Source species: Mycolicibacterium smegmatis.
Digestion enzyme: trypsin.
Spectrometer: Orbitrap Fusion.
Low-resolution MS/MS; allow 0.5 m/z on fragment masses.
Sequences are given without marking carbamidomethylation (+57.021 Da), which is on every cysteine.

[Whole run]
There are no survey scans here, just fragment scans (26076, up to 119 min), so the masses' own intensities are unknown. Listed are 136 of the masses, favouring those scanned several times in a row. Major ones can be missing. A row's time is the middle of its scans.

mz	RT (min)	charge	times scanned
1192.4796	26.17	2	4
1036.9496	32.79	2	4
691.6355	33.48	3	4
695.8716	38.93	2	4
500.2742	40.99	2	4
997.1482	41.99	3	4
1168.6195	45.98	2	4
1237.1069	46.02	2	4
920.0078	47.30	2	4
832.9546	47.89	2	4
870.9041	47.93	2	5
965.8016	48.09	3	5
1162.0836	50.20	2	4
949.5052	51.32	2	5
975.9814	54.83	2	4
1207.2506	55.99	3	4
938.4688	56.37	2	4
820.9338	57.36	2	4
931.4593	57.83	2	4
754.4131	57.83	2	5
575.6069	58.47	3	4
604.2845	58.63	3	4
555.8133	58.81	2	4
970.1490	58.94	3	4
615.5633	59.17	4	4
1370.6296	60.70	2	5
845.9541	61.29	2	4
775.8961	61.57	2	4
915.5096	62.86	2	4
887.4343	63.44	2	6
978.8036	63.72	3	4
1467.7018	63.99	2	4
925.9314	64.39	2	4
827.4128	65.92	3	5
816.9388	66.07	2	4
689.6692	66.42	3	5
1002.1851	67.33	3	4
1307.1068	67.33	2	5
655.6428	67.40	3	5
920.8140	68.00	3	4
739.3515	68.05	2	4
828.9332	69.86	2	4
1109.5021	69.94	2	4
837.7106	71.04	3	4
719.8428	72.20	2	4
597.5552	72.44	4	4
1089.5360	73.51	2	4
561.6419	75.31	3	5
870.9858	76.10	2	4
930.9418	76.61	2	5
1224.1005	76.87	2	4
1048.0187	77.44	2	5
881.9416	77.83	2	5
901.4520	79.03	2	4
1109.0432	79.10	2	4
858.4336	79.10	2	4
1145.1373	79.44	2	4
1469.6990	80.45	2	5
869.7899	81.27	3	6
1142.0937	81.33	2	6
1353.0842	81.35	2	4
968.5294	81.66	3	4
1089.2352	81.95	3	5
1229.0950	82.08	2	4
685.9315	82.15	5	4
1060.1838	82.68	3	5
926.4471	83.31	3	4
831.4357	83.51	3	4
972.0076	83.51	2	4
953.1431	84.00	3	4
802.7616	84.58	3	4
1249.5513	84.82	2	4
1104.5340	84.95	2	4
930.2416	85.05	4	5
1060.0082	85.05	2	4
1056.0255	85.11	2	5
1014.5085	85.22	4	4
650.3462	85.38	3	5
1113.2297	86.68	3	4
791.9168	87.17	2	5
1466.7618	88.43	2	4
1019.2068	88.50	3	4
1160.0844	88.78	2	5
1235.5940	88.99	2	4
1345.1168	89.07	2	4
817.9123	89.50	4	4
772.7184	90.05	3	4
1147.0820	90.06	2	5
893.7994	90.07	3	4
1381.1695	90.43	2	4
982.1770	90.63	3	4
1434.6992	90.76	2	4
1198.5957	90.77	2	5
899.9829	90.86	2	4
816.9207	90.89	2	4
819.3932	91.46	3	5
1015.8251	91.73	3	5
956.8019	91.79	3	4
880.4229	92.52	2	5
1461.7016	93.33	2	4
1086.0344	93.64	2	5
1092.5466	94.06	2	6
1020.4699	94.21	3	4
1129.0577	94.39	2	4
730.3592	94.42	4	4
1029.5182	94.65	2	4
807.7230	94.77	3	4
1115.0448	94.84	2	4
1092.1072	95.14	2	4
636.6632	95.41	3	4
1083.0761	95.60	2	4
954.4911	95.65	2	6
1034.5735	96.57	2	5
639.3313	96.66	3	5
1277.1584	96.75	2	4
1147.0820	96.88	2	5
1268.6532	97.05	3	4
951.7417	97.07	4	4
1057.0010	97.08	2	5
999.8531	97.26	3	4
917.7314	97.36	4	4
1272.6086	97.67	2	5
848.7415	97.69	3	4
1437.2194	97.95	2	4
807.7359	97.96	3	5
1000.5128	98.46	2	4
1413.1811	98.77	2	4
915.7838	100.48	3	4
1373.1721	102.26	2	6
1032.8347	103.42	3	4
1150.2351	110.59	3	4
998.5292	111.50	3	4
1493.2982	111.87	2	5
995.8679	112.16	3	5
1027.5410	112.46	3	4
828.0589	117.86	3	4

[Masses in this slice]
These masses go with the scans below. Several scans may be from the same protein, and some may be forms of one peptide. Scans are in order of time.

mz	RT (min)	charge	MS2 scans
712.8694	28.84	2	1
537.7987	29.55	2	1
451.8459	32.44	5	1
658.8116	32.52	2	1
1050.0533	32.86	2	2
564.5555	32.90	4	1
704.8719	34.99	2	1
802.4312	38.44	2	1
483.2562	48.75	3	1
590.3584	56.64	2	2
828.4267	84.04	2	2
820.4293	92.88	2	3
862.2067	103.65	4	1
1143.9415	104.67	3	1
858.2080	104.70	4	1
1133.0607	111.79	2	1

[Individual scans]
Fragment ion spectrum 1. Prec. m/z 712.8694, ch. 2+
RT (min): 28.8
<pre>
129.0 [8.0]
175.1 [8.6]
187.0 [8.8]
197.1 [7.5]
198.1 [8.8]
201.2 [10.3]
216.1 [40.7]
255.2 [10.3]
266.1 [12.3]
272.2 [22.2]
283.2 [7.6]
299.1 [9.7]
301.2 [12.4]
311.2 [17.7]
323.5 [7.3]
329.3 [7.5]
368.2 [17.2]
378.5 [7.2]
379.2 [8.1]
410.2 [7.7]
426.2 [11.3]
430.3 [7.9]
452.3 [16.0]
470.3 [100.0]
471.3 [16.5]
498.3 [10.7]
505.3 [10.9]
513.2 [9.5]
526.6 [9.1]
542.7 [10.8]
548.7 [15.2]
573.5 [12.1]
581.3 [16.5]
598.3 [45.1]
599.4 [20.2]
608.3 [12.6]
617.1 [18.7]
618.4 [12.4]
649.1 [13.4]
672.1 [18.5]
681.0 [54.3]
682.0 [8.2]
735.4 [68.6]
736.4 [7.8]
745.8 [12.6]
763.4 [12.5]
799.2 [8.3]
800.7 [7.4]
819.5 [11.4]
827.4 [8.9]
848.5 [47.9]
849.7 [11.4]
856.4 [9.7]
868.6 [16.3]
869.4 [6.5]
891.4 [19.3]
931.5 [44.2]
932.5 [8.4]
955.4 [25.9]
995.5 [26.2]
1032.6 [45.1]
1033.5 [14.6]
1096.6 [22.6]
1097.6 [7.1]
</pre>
What each peak is:
129.0  b2
175.1  y1
198.1  b3-H2O
216.1  b3
255.2  y2-NH3
272.2  y2
301.2  a4
311.2  b4-H2O
329.3  b4
368.2  y6++
430.3  b5
452.3  y4-H2O
470.3  y4
471.3  y4 isotope
498.3  y8++
598.3  y5
599.4  y5 isotope
649.1  y11++
735.4  y6
736.4  y6 isotope
827.4  b8
848.5  y7
849.7  y7 isotope
955.4  b9
995.5  y8
1096.6  y9
1097.6  y9 isotope
Potential peptides:
1) GASLTM[Oxidation]LHQPTPR, 99%

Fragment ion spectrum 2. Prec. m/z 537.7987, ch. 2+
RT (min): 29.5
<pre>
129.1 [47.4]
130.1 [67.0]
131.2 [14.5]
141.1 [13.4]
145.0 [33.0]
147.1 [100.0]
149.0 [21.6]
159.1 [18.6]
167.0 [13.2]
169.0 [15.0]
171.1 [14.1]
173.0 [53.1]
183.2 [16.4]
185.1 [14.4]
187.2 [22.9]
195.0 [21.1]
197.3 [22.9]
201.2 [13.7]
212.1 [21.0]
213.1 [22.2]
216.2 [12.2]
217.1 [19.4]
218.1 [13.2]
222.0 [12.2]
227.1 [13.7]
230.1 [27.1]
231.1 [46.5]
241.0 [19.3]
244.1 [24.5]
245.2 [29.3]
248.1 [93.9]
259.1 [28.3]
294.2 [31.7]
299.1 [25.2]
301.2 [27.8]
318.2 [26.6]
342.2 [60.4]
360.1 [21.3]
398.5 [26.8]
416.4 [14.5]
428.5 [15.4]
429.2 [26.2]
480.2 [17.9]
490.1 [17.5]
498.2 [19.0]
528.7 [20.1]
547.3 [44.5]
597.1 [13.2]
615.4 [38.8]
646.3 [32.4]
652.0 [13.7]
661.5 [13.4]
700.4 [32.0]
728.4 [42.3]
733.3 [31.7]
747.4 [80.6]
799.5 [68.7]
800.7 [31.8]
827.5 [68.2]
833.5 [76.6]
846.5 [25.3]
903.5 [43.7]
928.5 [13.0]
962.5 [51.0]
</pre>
What each peak is:
129.1  a1 or y1-H2O
147.1  y1
230.1  y2-H2O
248.1  y2
342.2  b3
429.2  b4
528.7  prec-H2O++
547.3  y5
615.4  b6
646.3  y6
728.4  b7
733.3  y7
827.5  b8
928.5  b9
Potential peptides:
1) RANSVSLVTQ, 99%

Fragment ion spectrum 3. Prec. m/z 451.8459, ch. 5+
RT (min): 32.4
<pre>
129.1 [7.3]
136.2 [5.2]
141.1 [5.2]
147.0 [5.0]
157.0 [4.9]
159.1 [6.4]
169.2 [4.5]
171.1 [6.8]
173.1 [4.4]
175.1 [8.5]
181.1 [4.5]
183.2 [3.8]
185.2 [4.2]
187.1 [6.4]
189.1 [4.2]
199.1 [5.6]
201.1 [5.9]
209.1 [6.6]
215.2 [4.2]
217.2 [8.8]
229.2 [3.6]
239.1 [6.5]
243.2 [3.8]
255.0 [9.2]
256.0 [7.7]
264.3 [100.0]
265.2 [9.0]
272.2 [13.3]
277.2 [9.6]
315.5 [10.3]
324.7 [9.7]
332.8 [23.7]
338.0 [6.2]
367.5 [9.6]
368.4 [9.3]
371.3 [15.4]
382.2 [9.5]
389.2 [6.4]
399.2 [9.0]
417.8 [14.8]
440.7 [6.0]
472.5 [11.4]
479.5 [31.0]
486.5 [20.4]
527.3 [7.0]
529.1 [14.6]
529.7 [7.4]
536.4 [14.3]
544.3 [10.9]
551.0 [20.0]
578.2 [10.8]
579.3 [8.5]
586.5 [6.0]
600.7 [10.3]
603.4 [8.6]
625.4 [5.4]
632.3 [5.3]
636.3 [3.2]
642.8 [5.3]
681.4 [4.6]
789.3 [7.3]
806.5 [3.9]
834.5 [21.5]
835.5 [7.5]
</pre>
What each peak is:
129.1  a1
175.1  y1
264.3  y4++
272.2  y2
332.8  b5++
371.3  a3 or y6++
382.2  b3-NH3 or b6++
399.2  b3
417.8  b7++
479.5  y8++
486.5  b8++
527.3  y4
529.1  y9++
536.4  b4
551.0  b9++
578.2  y10++
600.7  b10++
625.4  y5-NH3
834.5  b7
835.5  b7 isotope
Potential peptides:
1) RIEHQVAHEVVSEVDVRPR, 99%

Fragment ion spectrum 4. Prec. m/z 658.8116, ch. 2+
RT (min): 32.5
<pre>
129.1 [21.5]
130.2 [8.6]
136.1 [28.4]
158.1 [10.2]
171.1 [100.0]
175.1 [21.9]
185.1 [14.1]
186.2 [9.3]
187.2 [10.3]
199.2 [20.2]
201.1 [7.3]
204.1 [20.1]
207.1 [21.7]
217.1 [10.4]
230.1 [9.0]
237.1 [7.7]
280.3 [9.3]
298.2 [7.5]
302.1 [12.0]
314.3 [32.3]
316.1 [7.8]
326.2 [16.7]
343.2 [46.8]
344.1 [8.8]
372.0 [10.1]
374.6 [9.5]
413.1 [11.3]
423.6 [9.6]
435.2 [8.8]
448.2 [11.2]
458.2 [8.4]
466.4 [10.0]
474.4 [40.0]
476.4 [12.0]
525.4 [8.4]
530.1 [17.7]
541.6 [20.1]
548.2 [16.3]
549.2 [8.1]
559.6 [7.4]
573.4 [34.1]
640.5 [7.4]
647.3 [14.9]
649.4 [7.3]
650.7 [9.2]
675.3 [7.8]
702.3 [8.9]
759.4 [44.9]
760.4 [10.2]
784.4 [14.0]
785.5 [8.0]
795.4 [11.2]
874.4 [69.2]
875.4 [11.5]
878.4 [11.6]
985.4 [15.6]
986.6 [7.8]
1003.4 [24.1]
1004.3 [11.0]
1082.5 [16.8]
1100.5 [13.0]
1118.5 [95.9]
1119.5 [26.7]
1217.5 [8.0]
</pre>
What each peak is:
158.1  y1-NH3
171.1  a2
175.1  y1
199.2  b2
314.3  b3
326.2  y3-NH3
343.2  y3
474.4  y4
559.6  y10++
573.4  y5
702.3  y6
759.4  y7
760.4  y7 isotope
874.4  y8
875.4  y8 isotope
1003.4  y9
1004.3  y9 isotope
1100.5  y10-H2O
1118.5  y10
1119.5  y10 isotope
1217.5  y11
Potential peptides:
1) VVDEN[Deamidated]GEVMPAR, 99%

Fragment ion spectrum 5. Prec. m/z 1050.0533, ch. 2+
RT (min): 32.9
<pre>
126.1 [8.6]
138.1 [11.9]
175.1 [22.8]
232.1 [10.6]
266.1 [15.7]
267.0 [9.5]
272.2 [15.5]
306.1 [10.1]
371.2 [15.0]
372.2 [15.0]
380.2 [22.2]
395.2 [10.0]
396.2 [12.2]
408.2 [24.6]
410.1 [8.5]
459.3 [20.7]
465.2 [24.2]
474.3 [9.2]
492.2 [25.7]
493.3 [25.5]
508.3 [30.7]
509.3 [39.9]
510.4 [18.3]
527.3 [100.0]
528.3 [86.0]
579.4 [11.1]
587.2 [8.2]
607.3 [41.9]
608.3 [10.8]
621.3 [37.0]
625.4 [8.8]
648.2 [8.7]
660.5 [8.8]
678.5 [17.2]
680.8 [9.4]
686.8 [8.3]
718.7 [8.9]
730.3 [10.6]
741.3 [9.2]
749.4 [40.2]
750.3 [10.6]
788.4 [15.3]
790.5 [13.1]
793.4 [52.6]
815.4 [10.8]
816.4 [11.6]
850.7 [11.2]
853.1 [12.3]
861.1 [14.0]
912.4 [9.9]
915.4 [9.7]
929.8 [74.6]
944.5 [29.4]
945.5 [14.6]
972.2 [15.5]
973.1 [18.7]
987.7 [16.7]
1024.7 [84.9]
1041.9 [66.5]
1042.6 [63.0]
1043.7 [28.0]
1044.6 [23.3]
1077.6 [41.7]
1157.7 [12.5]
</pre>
Compared with scan 3, the neutral mass is about 156.10 Da lighter. Shared peaks include that scan's y1, y2 and y4. Shifted by that mass: that scan's b4 to 380.2 (b3 here), b7 to 678.5 (b6 here).
What each peak is:
175.1  y1
272.2  y2
380.2  b3
508.3  b4
509.3  y4-H2O
527.3  y4
579.4  a5
607.3  b5
608.3  b5 isotope
678.5  b6
741.3  y6
815.4  b7
944.5  b8
945.5  b8 isotope
Potential peptides:
1) IEHQVAHEVVSEVDVRPR, 99%

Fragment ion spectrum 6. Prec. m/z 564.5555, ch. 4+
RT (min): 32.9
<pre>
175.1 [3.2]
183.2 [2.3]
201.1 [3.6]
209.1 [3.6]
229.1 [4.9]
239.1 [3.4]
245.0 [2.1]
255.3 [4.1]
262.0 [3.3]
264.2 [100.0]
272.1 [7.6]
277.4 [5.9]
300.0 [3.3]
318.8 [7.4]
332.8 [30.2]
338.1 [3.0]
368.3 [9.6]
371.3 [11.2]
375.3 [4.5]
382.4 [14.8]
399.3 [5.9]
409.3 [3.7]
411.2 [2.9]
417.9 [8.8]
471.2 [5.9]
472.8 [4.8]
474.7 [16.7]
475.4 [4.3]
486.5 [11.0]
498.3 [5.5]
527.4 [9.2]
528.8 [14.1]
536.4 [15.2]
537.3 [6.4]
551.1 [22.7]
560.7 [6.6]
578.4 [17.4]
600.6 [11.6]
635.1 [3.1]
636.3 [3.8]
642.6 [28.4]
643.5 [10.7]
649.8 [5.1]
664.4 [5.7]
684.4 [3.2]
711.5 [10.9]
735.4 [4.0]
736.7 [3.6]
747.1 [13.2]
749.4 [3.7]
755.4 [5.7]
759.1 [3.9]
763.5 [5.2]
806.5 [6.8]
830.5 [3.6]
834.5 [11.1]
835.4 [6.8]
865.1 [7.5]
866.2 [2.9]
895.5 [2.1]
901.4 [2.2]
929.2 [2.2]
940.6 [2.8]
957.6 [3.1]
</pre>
The same neutral mass as scan 3, at another charge and at about the same time. Recurring here: scan 3's b9++, b10++, y1, y2, y4, y4++, y9++ and y10++.
What each peak is:
175.1  y1
264.2  y4++
272.1  y2
332.8  b5++
371.3  a3 or y6++
382.4  b6++
399.3  b3
417.9  b7++
474.7  y12+++
486.5  b8++
527.4  y4
528.8  y9++
536.4  b4
537.3  b4 isotope
551.1  b9++
578.4  y10++
600.6  b10++
642.6  y5 or y11++
664.4  b5
711.5  y12++
747.1  y13++
763.5  b6
834.5  b7
835.4  b7 isotope
865.1  b15++
929.2  y16++
957.6  y8
Potential peptides:
1) RIEHQVAHEVVSEVDVRPR, 99%

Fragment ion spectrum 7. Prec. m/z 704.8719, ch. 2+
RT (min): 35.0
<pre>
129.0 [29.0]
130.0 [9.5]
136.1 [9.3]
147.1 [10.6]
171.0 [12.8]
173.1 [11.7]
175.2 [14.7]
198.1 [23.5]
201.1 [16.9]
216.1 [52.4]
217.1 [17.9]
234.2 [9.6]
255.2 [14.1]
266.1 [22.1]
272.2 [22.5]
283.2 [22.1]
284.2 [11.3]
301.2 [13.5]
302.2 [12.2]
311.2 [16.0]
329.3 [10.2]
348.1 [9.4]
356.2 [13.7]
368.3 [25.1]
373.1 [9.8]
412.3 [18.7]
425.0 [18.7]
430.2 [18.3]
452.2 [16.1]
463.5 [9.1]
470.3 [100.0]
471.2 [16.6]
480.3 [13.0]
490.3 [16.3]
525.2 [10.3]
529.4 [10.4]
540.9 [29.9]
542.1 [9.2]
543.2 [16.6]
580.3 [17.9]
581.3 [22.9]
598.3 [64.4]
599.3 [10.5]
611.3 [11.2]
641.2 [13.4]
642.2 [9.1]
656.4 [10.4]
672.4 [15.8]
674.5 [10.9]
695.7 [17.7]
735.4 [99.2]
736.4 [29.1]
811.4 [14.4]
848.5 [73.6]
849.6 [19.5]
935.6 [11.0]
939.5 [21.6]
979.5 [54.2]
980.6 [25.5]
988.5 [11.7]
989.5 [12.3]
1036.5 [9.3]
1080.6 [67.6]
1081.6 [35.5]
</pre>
Relative to scan 1, the neutral mass is about 16.00 Da lighter. Shared peaks include scan 1's b5, y1, y2, y4, y5, y6, y6++ and y7. Shifted by that mass, divided by the ion's charge: that scan's b8 to 811.4, b9 to 939.5, y8 to 979.5, y8++ to 490.3, y9 to 1080.6.
What each peak is:
129.0  b2
175.2  y1
198.1  b3-H2O
216.1  b3
272.2  y2
301.2  a4
311.2  b4-H2O
329.3  b4
356.2  y3-NH3
368.3  y6++
373.1  y3
412.3  b5-H2O
425.0  y7++
430.2  b5
452.2  y4-H2O
470.3  y4
471.2  y4 isotope
490.3  y8++
540.9  y9++
543.2  b6-H2O
580.3  y5-H2O
581.3  y5-NH3
598.3  y5
599.3  y5 isotope
656.4  b7-H2O
674.5  b7
735.4  y6
736.4  y6 isotope
811.4  b8
848.5  y7
849.6  y7 isotope
939.5  b9
979.5  y8
980.6  y8 isotope
1036.5  b10
1080.6  y9
1081.6  y9 isotope
Potential peptides:
1) GASLTMLHQPTPR, 99%

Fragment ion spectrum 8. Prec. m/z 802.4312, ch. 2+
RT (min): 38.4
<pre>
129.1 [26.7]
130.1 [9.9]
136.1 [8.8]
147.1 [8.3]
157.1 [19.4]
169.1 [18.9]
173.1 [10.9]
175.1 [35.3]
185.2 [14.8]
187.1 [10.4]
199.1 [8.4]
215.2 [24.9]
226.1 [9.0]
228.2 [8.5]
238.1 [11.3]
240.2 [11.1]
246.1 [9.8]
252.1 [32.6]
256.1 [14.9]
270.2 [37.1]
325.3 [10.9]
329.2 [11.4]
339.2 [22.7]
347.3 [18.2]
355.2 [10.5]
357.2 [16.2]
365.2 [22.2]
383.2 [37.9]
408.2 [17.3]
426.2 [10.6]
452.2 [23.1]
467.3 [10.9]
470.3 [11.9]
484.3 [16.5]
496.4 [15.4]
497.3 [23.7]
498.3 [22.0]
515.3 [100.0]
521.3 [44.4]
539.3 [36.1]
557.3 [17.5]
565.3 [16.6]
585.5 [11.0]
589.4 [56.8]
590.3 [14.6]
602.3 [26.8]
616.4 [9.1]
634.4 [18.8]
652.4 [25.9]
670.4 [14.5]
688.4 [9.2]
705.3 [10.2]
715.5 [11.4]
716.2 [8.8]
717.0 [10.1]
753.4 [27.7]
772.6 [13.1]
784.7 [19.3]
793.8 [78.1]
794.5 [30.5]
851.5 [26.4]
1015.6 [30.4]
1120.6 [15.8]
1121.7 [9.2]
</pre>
What each peak is:
129.1  a1
157.1  y1-H2O
175.1  y1
270.2  y2-H2O
339.2  b3-NH3
426.2  y7++
467.3  b4-NH3
484.3  b4
589.4  y5
590.3  y5 isotope
753.4  b7
793.8  prec-H2O++
851.5  y7
1015.6  b9
1120.6  y10
1121.7  y10 isotope
Potential peptides:
1) RQAKPGDFDLSTLR, 90%

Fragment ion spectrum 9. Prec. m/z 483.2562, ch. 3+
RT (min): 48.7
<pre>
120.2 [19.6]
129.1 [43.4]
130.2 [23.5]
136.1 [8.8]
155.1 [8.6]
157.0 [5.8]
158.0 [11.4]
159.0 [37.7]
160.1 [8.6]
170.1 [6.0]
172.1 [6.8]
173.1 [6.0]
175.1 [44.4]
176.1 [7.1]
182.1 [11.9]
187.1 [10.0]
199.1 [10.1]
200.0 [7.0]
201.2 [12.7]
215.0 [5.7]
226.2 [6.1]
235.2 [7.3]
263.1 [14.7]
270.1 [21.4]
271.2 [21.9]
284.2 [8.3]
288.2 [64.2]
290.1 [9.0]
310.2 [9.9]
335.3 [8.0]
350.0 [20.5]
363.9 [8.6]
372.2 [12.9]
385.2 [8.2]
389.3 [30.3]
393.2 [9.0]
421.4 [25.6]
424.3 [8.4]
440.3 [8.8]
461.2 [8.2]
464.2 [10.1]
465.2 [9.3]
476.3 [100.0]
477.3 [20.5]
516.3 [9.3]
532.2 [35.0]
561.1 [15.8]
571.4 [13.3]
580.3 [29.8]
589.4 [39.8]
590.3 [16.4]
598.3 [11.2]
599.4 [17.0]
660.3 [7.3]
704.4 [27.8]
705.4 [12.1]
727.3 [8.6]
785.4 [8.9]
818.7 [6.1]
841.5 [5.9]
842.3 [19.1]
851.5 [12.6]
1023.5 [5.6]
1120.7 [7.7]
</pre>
Relative to scan 8, this peptide measures about 156.10 Da lighter. Recurring here: scan 8's y1, y5, y7 and y10.
What each peak is:
120.2  immonium F
157.0  y1-H2O
172.1  a2
175.1  y1
182.1  b2-H2O
271.2  y2-NH3
288.2  y2
310.2  b3-H2O
363.9  b7-H2O++
389.3  y3
421.4  b8-H2O++
476.3  y4
477.3  y4 isotope
561.1  y10++
571.4  y5-H2O
589.4  y5
590.3  y5 isotope
660.3  y12++
704.4  y6
705.4  y6 isotope
841.5  b8-H2O
842.3  b8-NH3
851.5  y7
1023.5  y9
1120.7  y10
Potential peptides:
1) QAKPGDFDLSTLR, 99%

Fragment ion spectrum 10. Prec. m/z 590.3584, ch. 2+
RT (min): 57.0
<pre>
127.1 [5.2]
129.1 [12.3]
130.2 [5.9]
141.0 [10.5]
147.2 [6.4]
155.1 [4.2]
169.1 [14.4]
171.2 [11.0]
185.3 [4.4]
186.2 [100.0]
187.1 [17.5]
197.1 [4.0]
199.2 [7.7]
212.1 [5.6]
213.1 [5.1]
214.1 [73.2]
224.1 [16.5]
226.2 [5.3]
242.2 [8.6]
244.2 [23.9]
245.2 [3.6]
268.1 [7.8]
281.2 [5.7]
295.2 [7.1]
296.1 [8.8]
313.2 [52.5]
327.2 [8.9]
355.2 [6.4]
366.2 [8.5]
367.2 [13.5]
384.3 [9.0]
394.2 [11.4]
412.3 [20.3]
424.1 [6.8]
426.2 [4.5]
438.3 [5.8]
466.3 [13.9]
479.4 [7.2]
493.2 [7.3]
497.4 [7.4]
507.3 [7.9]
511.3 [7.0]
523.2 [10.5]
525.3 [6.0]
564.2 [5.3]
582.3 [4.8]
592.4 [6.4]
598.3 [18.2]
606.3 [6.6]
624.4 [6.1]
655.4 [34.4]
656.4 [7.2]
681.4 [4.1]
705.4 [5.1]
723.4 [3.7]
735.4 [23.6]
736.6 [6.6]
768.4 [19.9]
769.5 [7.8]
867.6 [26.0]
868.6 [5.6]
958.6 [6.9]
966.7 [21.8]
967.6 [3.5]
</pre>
What each peak is:
129.1  y1-H2O
147.2  y1
186.2  a2
197.1  b2-NH3
214.1  b2
226.2  y2-H2O
244.2  y2
295.2  b3-H2O
296.1  b3-NH3
313.2  b3
384.3  a4
394.2  b4-H2O
412.3  b4
426.2  y4-H2O
497.4  a5
507.3  b5-H2O
525.3  b5
582.3  b6
598.3  y6
655.4  y7
656.4  y7 isotope
768.4  y8
769.5  y8 isotope
867.6  y9
868.6  y9 isotope
966.7  y10
967.6  y10 isotope
Potential peptides:
1) NVVVLGPGSIPK, 99%

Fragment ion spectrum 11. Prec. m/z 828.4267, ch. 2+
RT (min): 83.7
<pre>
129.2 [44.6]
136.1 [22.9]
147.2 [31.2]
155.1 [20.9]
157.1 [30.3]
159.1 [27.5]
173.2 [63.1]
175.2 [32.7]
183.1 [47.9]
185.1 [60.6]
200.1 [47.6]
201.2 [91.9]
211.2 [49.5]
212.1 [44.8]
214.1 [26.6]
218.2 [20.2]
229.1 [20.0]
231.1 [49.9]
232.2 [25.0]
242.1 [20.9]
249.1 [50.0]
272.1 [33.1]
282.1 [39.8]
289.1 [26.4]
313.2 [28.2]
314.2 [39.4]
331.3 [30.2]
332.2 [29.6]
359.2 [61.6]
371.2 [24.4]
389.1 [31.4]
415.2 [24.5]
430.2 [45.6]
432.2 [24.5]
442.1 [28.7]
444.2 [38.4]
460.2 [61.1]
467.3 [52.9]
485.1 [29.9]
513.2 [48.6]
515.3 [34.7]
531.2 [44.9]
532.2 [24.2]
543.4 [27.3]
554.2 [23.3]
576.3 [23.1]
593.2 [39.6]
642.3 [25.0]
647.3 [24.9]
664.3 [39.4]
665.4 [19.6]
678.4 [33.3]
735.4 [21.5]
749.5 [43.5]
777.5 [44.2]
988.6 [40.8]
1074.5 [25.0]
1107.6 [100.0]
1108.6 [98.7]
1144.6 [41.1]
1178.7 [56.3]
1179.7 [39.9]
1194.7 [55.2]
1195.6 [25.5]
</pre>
What each peak is:
129.2  y1-H2O
136.1  immonium Y
147.2  y1
159.1  b2
200.1  y2-H2O
218.2  y2
313.2  y3-H2O
331.3  y3
389.1  b4-H2O
444.2  y4
460.2  b5-H2O
515.3  y5
531.2  b6-H2O
554.2  y10++
678.4  y6
749.5  y7
1107.6  y10
1178.7  y11
1179.7  y11 isotope
Potential peptides:
1) GTM[Oxidation]TAAPNFAYALLAK, 99%

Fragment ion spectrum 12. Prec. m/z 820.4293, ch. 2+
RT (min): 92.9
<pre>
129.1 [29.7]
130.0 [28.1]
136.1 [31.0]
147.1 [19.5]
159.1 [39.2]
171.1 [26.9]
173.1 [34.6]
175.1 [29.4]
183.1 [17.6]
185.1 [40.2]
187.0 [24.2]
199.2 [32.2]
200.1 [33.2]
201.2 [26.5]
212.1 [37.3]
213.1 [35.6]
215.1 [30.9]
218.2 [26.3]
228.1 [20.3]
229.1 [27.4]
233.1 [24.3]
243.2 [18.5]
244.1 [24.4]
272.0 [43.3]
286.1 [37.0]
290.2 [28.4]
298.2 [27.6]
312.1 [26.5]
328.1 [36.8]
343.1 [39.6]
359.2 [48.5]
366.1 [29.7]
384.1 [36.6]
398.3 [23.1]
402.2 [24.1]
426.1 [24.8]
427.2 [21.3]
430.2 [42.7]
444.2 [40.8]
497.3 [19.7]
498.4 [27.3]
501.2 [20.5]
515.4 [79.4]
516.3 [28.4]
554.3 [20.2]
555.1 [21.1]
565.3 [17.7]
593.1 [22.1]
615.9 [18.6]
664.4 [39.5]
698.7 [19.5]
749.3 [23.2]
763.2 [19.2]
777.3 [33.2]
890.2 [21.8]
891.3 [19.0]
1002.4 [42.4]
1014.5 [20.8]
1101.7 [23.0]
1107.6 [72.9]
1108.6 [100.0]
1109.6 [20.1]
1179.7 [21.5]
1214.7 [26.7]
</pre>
Against scan 11, the neutral mass is about 15.99 Da lighter. Recurring here: scan 11's b2, y1, y2, y4, y5, y7, y10 and y10++.
What each peak is:
129.1  y1-H2O
136.1  immonium Y
147.1  y1
159.1  b2
200.1  y2-H2O
218.2  y2
272.0  b3-H2O
290.2  b3
444.2  y4
497.3  y5-H2O
498.4  y5-NH3
515.4  y5
516.3  y5 isotope
554.3  y10++
749.3  y7
1107.6  y10
Potential peptides:
1) GTMTAAPNFAYALLAK, 99%

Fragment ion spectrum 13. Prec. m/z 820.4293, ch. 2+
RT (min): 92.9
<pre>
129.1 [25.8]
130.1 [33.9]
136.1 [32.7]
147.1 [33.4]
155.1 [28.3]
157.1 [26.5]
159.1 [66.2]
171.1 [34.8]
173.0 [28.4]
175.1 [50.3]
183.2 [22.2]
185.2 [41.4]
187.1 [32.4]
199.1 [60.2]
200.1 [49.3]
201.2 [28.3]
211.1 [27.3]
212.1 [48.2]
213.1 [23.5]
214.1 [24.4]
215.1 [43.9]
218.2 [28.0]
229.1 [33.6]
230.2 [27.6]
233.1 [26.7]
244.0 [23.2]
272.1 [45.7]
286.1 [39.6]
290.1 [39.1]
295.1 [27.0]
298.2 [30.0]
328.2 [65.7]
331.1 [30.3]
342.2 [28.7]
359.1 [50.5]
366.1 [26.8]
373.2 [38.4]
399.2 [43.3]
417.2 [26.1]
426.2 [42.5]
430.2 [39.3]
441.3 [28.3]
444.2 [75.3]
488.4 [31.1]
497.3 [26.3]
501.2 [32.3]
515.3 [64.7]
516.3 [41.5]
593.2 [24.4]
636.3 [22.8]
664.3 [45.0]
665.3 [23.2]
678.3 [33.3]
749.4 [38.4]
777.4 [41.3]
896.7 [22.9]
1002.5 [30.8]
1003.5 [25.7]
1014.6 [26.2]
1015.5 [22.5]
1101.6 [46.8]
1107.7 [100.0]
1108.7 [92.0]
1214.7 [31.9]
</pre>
The same precursor as scan 12 and at about the same time. The peaks in common include that scan's b2, b3, y1, y2, y5, y7 and y10.
What each peak is:
129.1  y1-H2O
136.1  immonium Y
147.1  y1
159.1  b2
218.2  y2
272.1  b3-H2O
290.1  b3
331.1  y3
373.2  b4-H2O
444.2  y4 or b5-H2O
515.3  y5
678.3  y6
749.4  y7
1107.7  y10
Potential peptides:
1) GTMTAAPNFAYALLAK, 99%

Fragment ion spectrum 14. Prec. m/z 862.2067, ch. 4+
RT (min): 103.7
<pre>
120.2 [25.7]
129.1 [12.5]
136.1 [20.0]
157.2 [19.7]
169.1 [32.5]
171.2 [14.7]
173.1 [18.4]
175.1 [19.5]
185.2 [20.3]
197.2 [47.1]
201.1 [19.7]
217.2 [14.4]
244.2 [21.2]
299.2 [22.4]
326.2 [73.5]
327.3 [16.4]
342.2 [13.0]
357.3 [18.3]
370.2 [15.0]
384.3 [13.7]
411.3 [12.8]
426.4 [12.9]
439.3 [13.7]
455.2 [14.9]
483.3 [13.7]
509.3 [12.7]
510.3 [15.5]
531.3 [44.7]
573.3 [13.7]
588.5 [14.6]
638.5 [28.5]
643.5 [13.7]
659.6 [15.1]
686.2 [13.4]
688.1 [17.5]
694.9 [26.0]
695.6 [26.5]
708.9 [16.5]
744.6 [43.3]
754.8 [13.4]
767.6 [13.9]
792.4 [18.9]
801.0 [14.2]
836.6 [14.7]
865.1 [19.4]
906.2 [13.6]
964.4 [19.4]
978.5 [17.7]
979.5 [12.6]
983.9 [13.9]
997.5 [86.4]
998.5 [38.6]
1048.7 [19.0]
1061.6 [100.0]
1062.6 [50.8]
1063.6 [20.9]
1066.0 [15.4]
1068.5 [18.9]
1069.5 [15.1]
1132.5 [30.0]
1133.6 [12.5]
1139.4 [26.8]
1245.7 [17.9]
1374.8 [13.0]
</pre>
What each peak is:
120.2  immonium F
157.2  a2 or y1-H2O
175.1  y1
185.2  b2
299.2  b4
384.3  a5
483.3  b6
531.3  y9++
688.1  y12++
694.9  b17++
744.6  b18++
792.4  y6
801.0  b19++
836.6  b20++
865.1  b21++
964.4  y8
1061.6  y9
1062.6  y9 isotope
1132.5  y10
1133.6  y10 isotope
1245.7  y11
1374.8  y12
Potential peptides:
1) IAGGLAAAGIGHGDAVGVLAGFPVEIAPTAQGVWM[Oxidation]R, 90%

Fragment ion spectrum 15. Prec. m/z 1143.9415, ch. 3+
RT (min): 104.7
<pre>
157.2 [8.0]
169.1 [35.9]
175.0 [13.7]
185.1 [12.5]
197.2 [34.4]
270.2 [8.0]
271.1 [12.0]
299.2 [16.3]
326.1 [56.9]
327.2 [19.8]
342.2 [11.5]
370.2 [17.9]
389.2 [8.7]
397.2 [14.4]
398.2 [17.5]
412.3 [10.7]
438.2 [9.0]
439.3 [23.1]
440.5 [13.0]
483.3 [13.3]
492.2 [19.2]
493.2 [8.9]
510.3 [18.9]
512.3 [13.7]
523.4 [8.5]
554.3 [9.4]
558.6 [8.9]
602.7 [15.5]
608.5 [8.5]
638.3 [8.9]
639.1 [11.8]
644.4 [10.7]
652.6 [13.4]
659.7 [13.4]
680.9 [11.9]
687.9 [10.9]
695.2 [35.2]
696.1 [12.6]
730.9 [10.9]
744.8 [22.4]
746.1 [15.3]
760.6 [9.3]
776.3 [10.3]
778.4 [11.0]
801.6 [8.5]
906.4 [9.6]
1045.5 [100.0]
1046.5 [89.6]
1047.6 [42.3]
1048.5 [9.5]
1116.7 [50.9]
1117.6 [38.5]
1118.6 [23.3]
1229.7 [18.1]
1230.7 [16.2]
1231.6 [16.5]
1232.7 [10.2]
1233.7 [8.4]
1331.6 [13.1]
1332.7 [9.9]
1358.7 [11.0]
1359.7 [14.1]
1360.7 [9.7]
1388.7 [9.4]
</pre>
Relative to scan 14, this peptide measures about 16.00 Da lighter. Shared peaks include scan 14's b2, b4, b6, b17++ and y1. Moved by the same mass, divided by the ion's charge: scan 14's y6 to 776.3, y9 to 1045.5, y9++ to 523.4, y10 to 1116.7, y11 to 1229.7.
What each peak is:
157.2  a2
175.0  y1
185.1  b2
299.2  b4
412.3  b5
483.3  b6
492.2  y3
523.4  y9++
554.3  b7
695.2  b17++
776.3  y6
1045.5  y9
1116.7  y10
1117.6  y10 isotope
1229.7  y11
1230.7  y11 isotope
1331.6  b16
1332.7  b16 isotope
1358.7  y12
1388.7  b17
Potential peptides:
1) IAGGLAAAGIGHGDAVGVLAGFPVEIAPTAQGVWMR, 99%

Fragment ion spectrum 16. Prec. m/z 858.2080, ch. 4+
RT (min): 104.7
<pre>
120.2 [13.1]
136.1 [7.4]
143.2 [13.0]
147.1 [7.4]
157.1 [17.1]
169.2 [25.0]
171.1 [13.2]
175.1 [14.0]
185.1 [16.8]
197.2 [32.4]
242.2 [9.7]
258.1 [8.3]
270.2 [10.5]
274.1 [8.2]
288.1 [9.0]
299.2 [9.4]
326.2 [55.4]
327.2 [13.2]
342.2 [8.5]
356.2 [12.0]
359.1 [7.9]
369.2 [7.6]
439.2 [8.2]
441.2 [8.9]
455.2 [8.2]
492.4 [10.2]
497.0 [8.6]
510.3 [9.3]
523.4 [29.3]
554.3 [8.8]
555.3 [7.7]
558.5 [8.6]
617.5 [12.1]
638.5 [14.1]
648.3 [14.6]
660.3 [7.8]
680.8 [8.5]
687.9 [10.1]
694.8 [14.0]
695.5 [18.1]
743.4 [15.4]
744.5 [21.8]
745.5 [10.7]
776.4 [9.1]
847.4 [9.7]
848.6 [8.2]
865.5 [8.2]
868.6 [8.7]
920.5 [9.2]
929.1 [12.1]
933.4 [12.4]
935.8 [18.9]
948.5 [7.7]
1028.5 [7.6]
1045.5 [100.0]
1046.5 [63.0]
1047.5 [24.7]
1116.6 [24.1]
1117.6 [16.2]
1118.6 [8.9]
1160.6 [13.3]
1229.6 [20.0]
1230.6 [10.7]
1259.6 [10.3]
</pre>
Same neutral mass as scan 15, in a different charge state and at about the same time. Shared peaks include that scan's b7, b17++, y1, y6, y9, y9++, y10 and y11.
What each peak is:
120.2  immonium F
157.1  y1-H2O or a2
175.1  y1
185.1  b2
242.2  b3
288.1  y2-H2O
299.2  b4
523.4  y9++
554.3  b7
648.3  y5
694.8  b17++
744.5  b18++
776.4  y6
847.4  y7
948.5  y8
1045.5  y9
1116.6  y10
1117.6  y10 isotope
1229.6  y11
1230.6  y11 isotope
Potential peptides:
1) IAGGLAAAGIGHGDAVGVLAGFPVEIAPTAQGVWMR, 90%

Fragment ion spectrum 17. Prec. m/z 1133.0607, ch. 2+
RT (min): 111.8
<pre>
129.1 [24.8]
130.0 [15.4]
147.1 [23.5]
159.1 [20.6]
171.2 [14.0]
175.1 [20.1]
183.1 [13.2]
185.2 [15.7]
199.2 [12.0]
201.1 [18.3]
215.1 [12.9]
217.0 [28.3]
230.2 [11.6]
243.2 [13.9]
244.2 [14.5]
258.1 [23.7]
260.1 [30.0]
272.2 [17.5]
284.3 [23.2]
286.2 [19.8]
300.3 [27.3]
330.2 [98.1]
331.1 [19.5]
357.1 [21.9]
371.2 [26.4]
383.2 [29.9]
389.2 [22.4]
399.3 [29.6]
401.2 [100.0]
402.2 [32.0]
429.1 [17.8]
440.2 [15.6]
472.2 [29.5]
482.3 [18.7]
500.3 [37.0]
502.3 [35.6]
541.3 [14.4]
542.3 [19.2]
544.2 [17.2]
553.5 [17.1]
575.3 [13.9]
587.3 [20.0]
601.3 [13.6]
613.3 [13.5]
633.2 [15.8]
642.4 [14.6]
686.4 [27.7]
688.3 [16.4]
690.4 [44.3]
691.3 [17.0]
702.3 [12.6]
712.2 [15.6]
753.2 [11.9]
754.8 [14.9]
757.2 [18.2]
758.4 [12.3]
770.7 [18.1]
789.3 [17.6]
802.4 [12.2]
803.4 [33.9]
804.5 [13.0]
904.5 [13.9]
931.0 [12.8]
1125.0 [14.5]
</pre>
What each peak is:
129.1  y1-H2O
147.1  y1
159.1  immonium W
217.0  b2
243.2  y2-NH3
260.1  y2
330.2  b3
371.2  y3-H2O
383.2  b4-H2O
389.2  y3
401.2  b4
402.2  b4 isotope
472.2  a5
482.3  b5-H2O
500.3  b5
502.3  y4
633.2  y5 or y11++
686.4  b6
690.4  y6
691.3  y6 isotope
754.8  y13++
757.2  b7
803.4  y7
804.5  y7 isotope
Potential peptides:
1) TDLAVWAEDTM[Oxidation]NVIGMIELK, 99%

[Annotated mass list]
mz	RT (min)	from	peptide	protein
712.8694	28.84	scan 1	GASLTM[Oxidation]LHQPTPR	MSMEG_5435
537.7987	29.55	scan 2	RANSVSLVTQ	MSMEG_5435
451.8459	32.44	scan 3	RIEHQVAHEVVSEVDVRPR	MSMEG_5435
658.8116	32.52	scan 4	VVDEN[Deamidated]GEVMPAR	MSMEG_5435
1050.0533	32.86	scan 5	IEHQVAHEVVSEVDVRPR	MSMEG_5435
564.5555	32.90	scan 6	RIEHQVAHEVVSEVDVRPR	MSMEG_5435
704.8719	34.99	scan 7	GASLTMLHQPTPR	MSMEG_5435
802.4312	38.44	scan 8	RQAKPGDFDLSTLR	MSMEG_5435
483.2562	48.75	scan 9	QAKPGDFDLSTLR	MSMEG_5435
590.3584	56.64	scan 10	NVVVLGPGSIPK	MSMEG_5435
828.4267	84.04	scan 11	GTM[Oxidation]TAAPNFAYALLAK	MSMEG_5435
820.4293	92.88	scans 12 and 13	GTMTAAPNFAYALLAK	MSMEG_5435
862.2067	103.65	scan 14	IAGGLAAAGIGHGDAVGVLAGFPVEIAPTAQGVWM[Oxidation]R	MSMEG_5435
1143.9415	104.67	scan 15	IAGGLAAAGIGHGDAVGVLAGFPVEIAPTAQGVWMR	MSMEG_5435
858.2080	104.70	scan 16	IAGGLAAAGIGHGDAVGVLAGFPVEIAPTAQGVWMR	MSMEG_5435
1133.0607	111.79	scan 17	TDLAVWAEDTM[Oxidation]NVIGMIELK	MSMEG_5435

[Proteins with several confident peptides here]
- Scans 1, 2, 3, 4, 5, 6, 7, 8, 9, 10, 11, 12, 13, 14, 15, 16 and 17: 11 peptides of Putative ligase MSMEG_5435/MSMEI_5285 (MSMEG_5435, A0R3D6). These scans cover residues 42-110, 247-262, 266-279, 373-384, 498-528 and 536-545 of its 545 residues.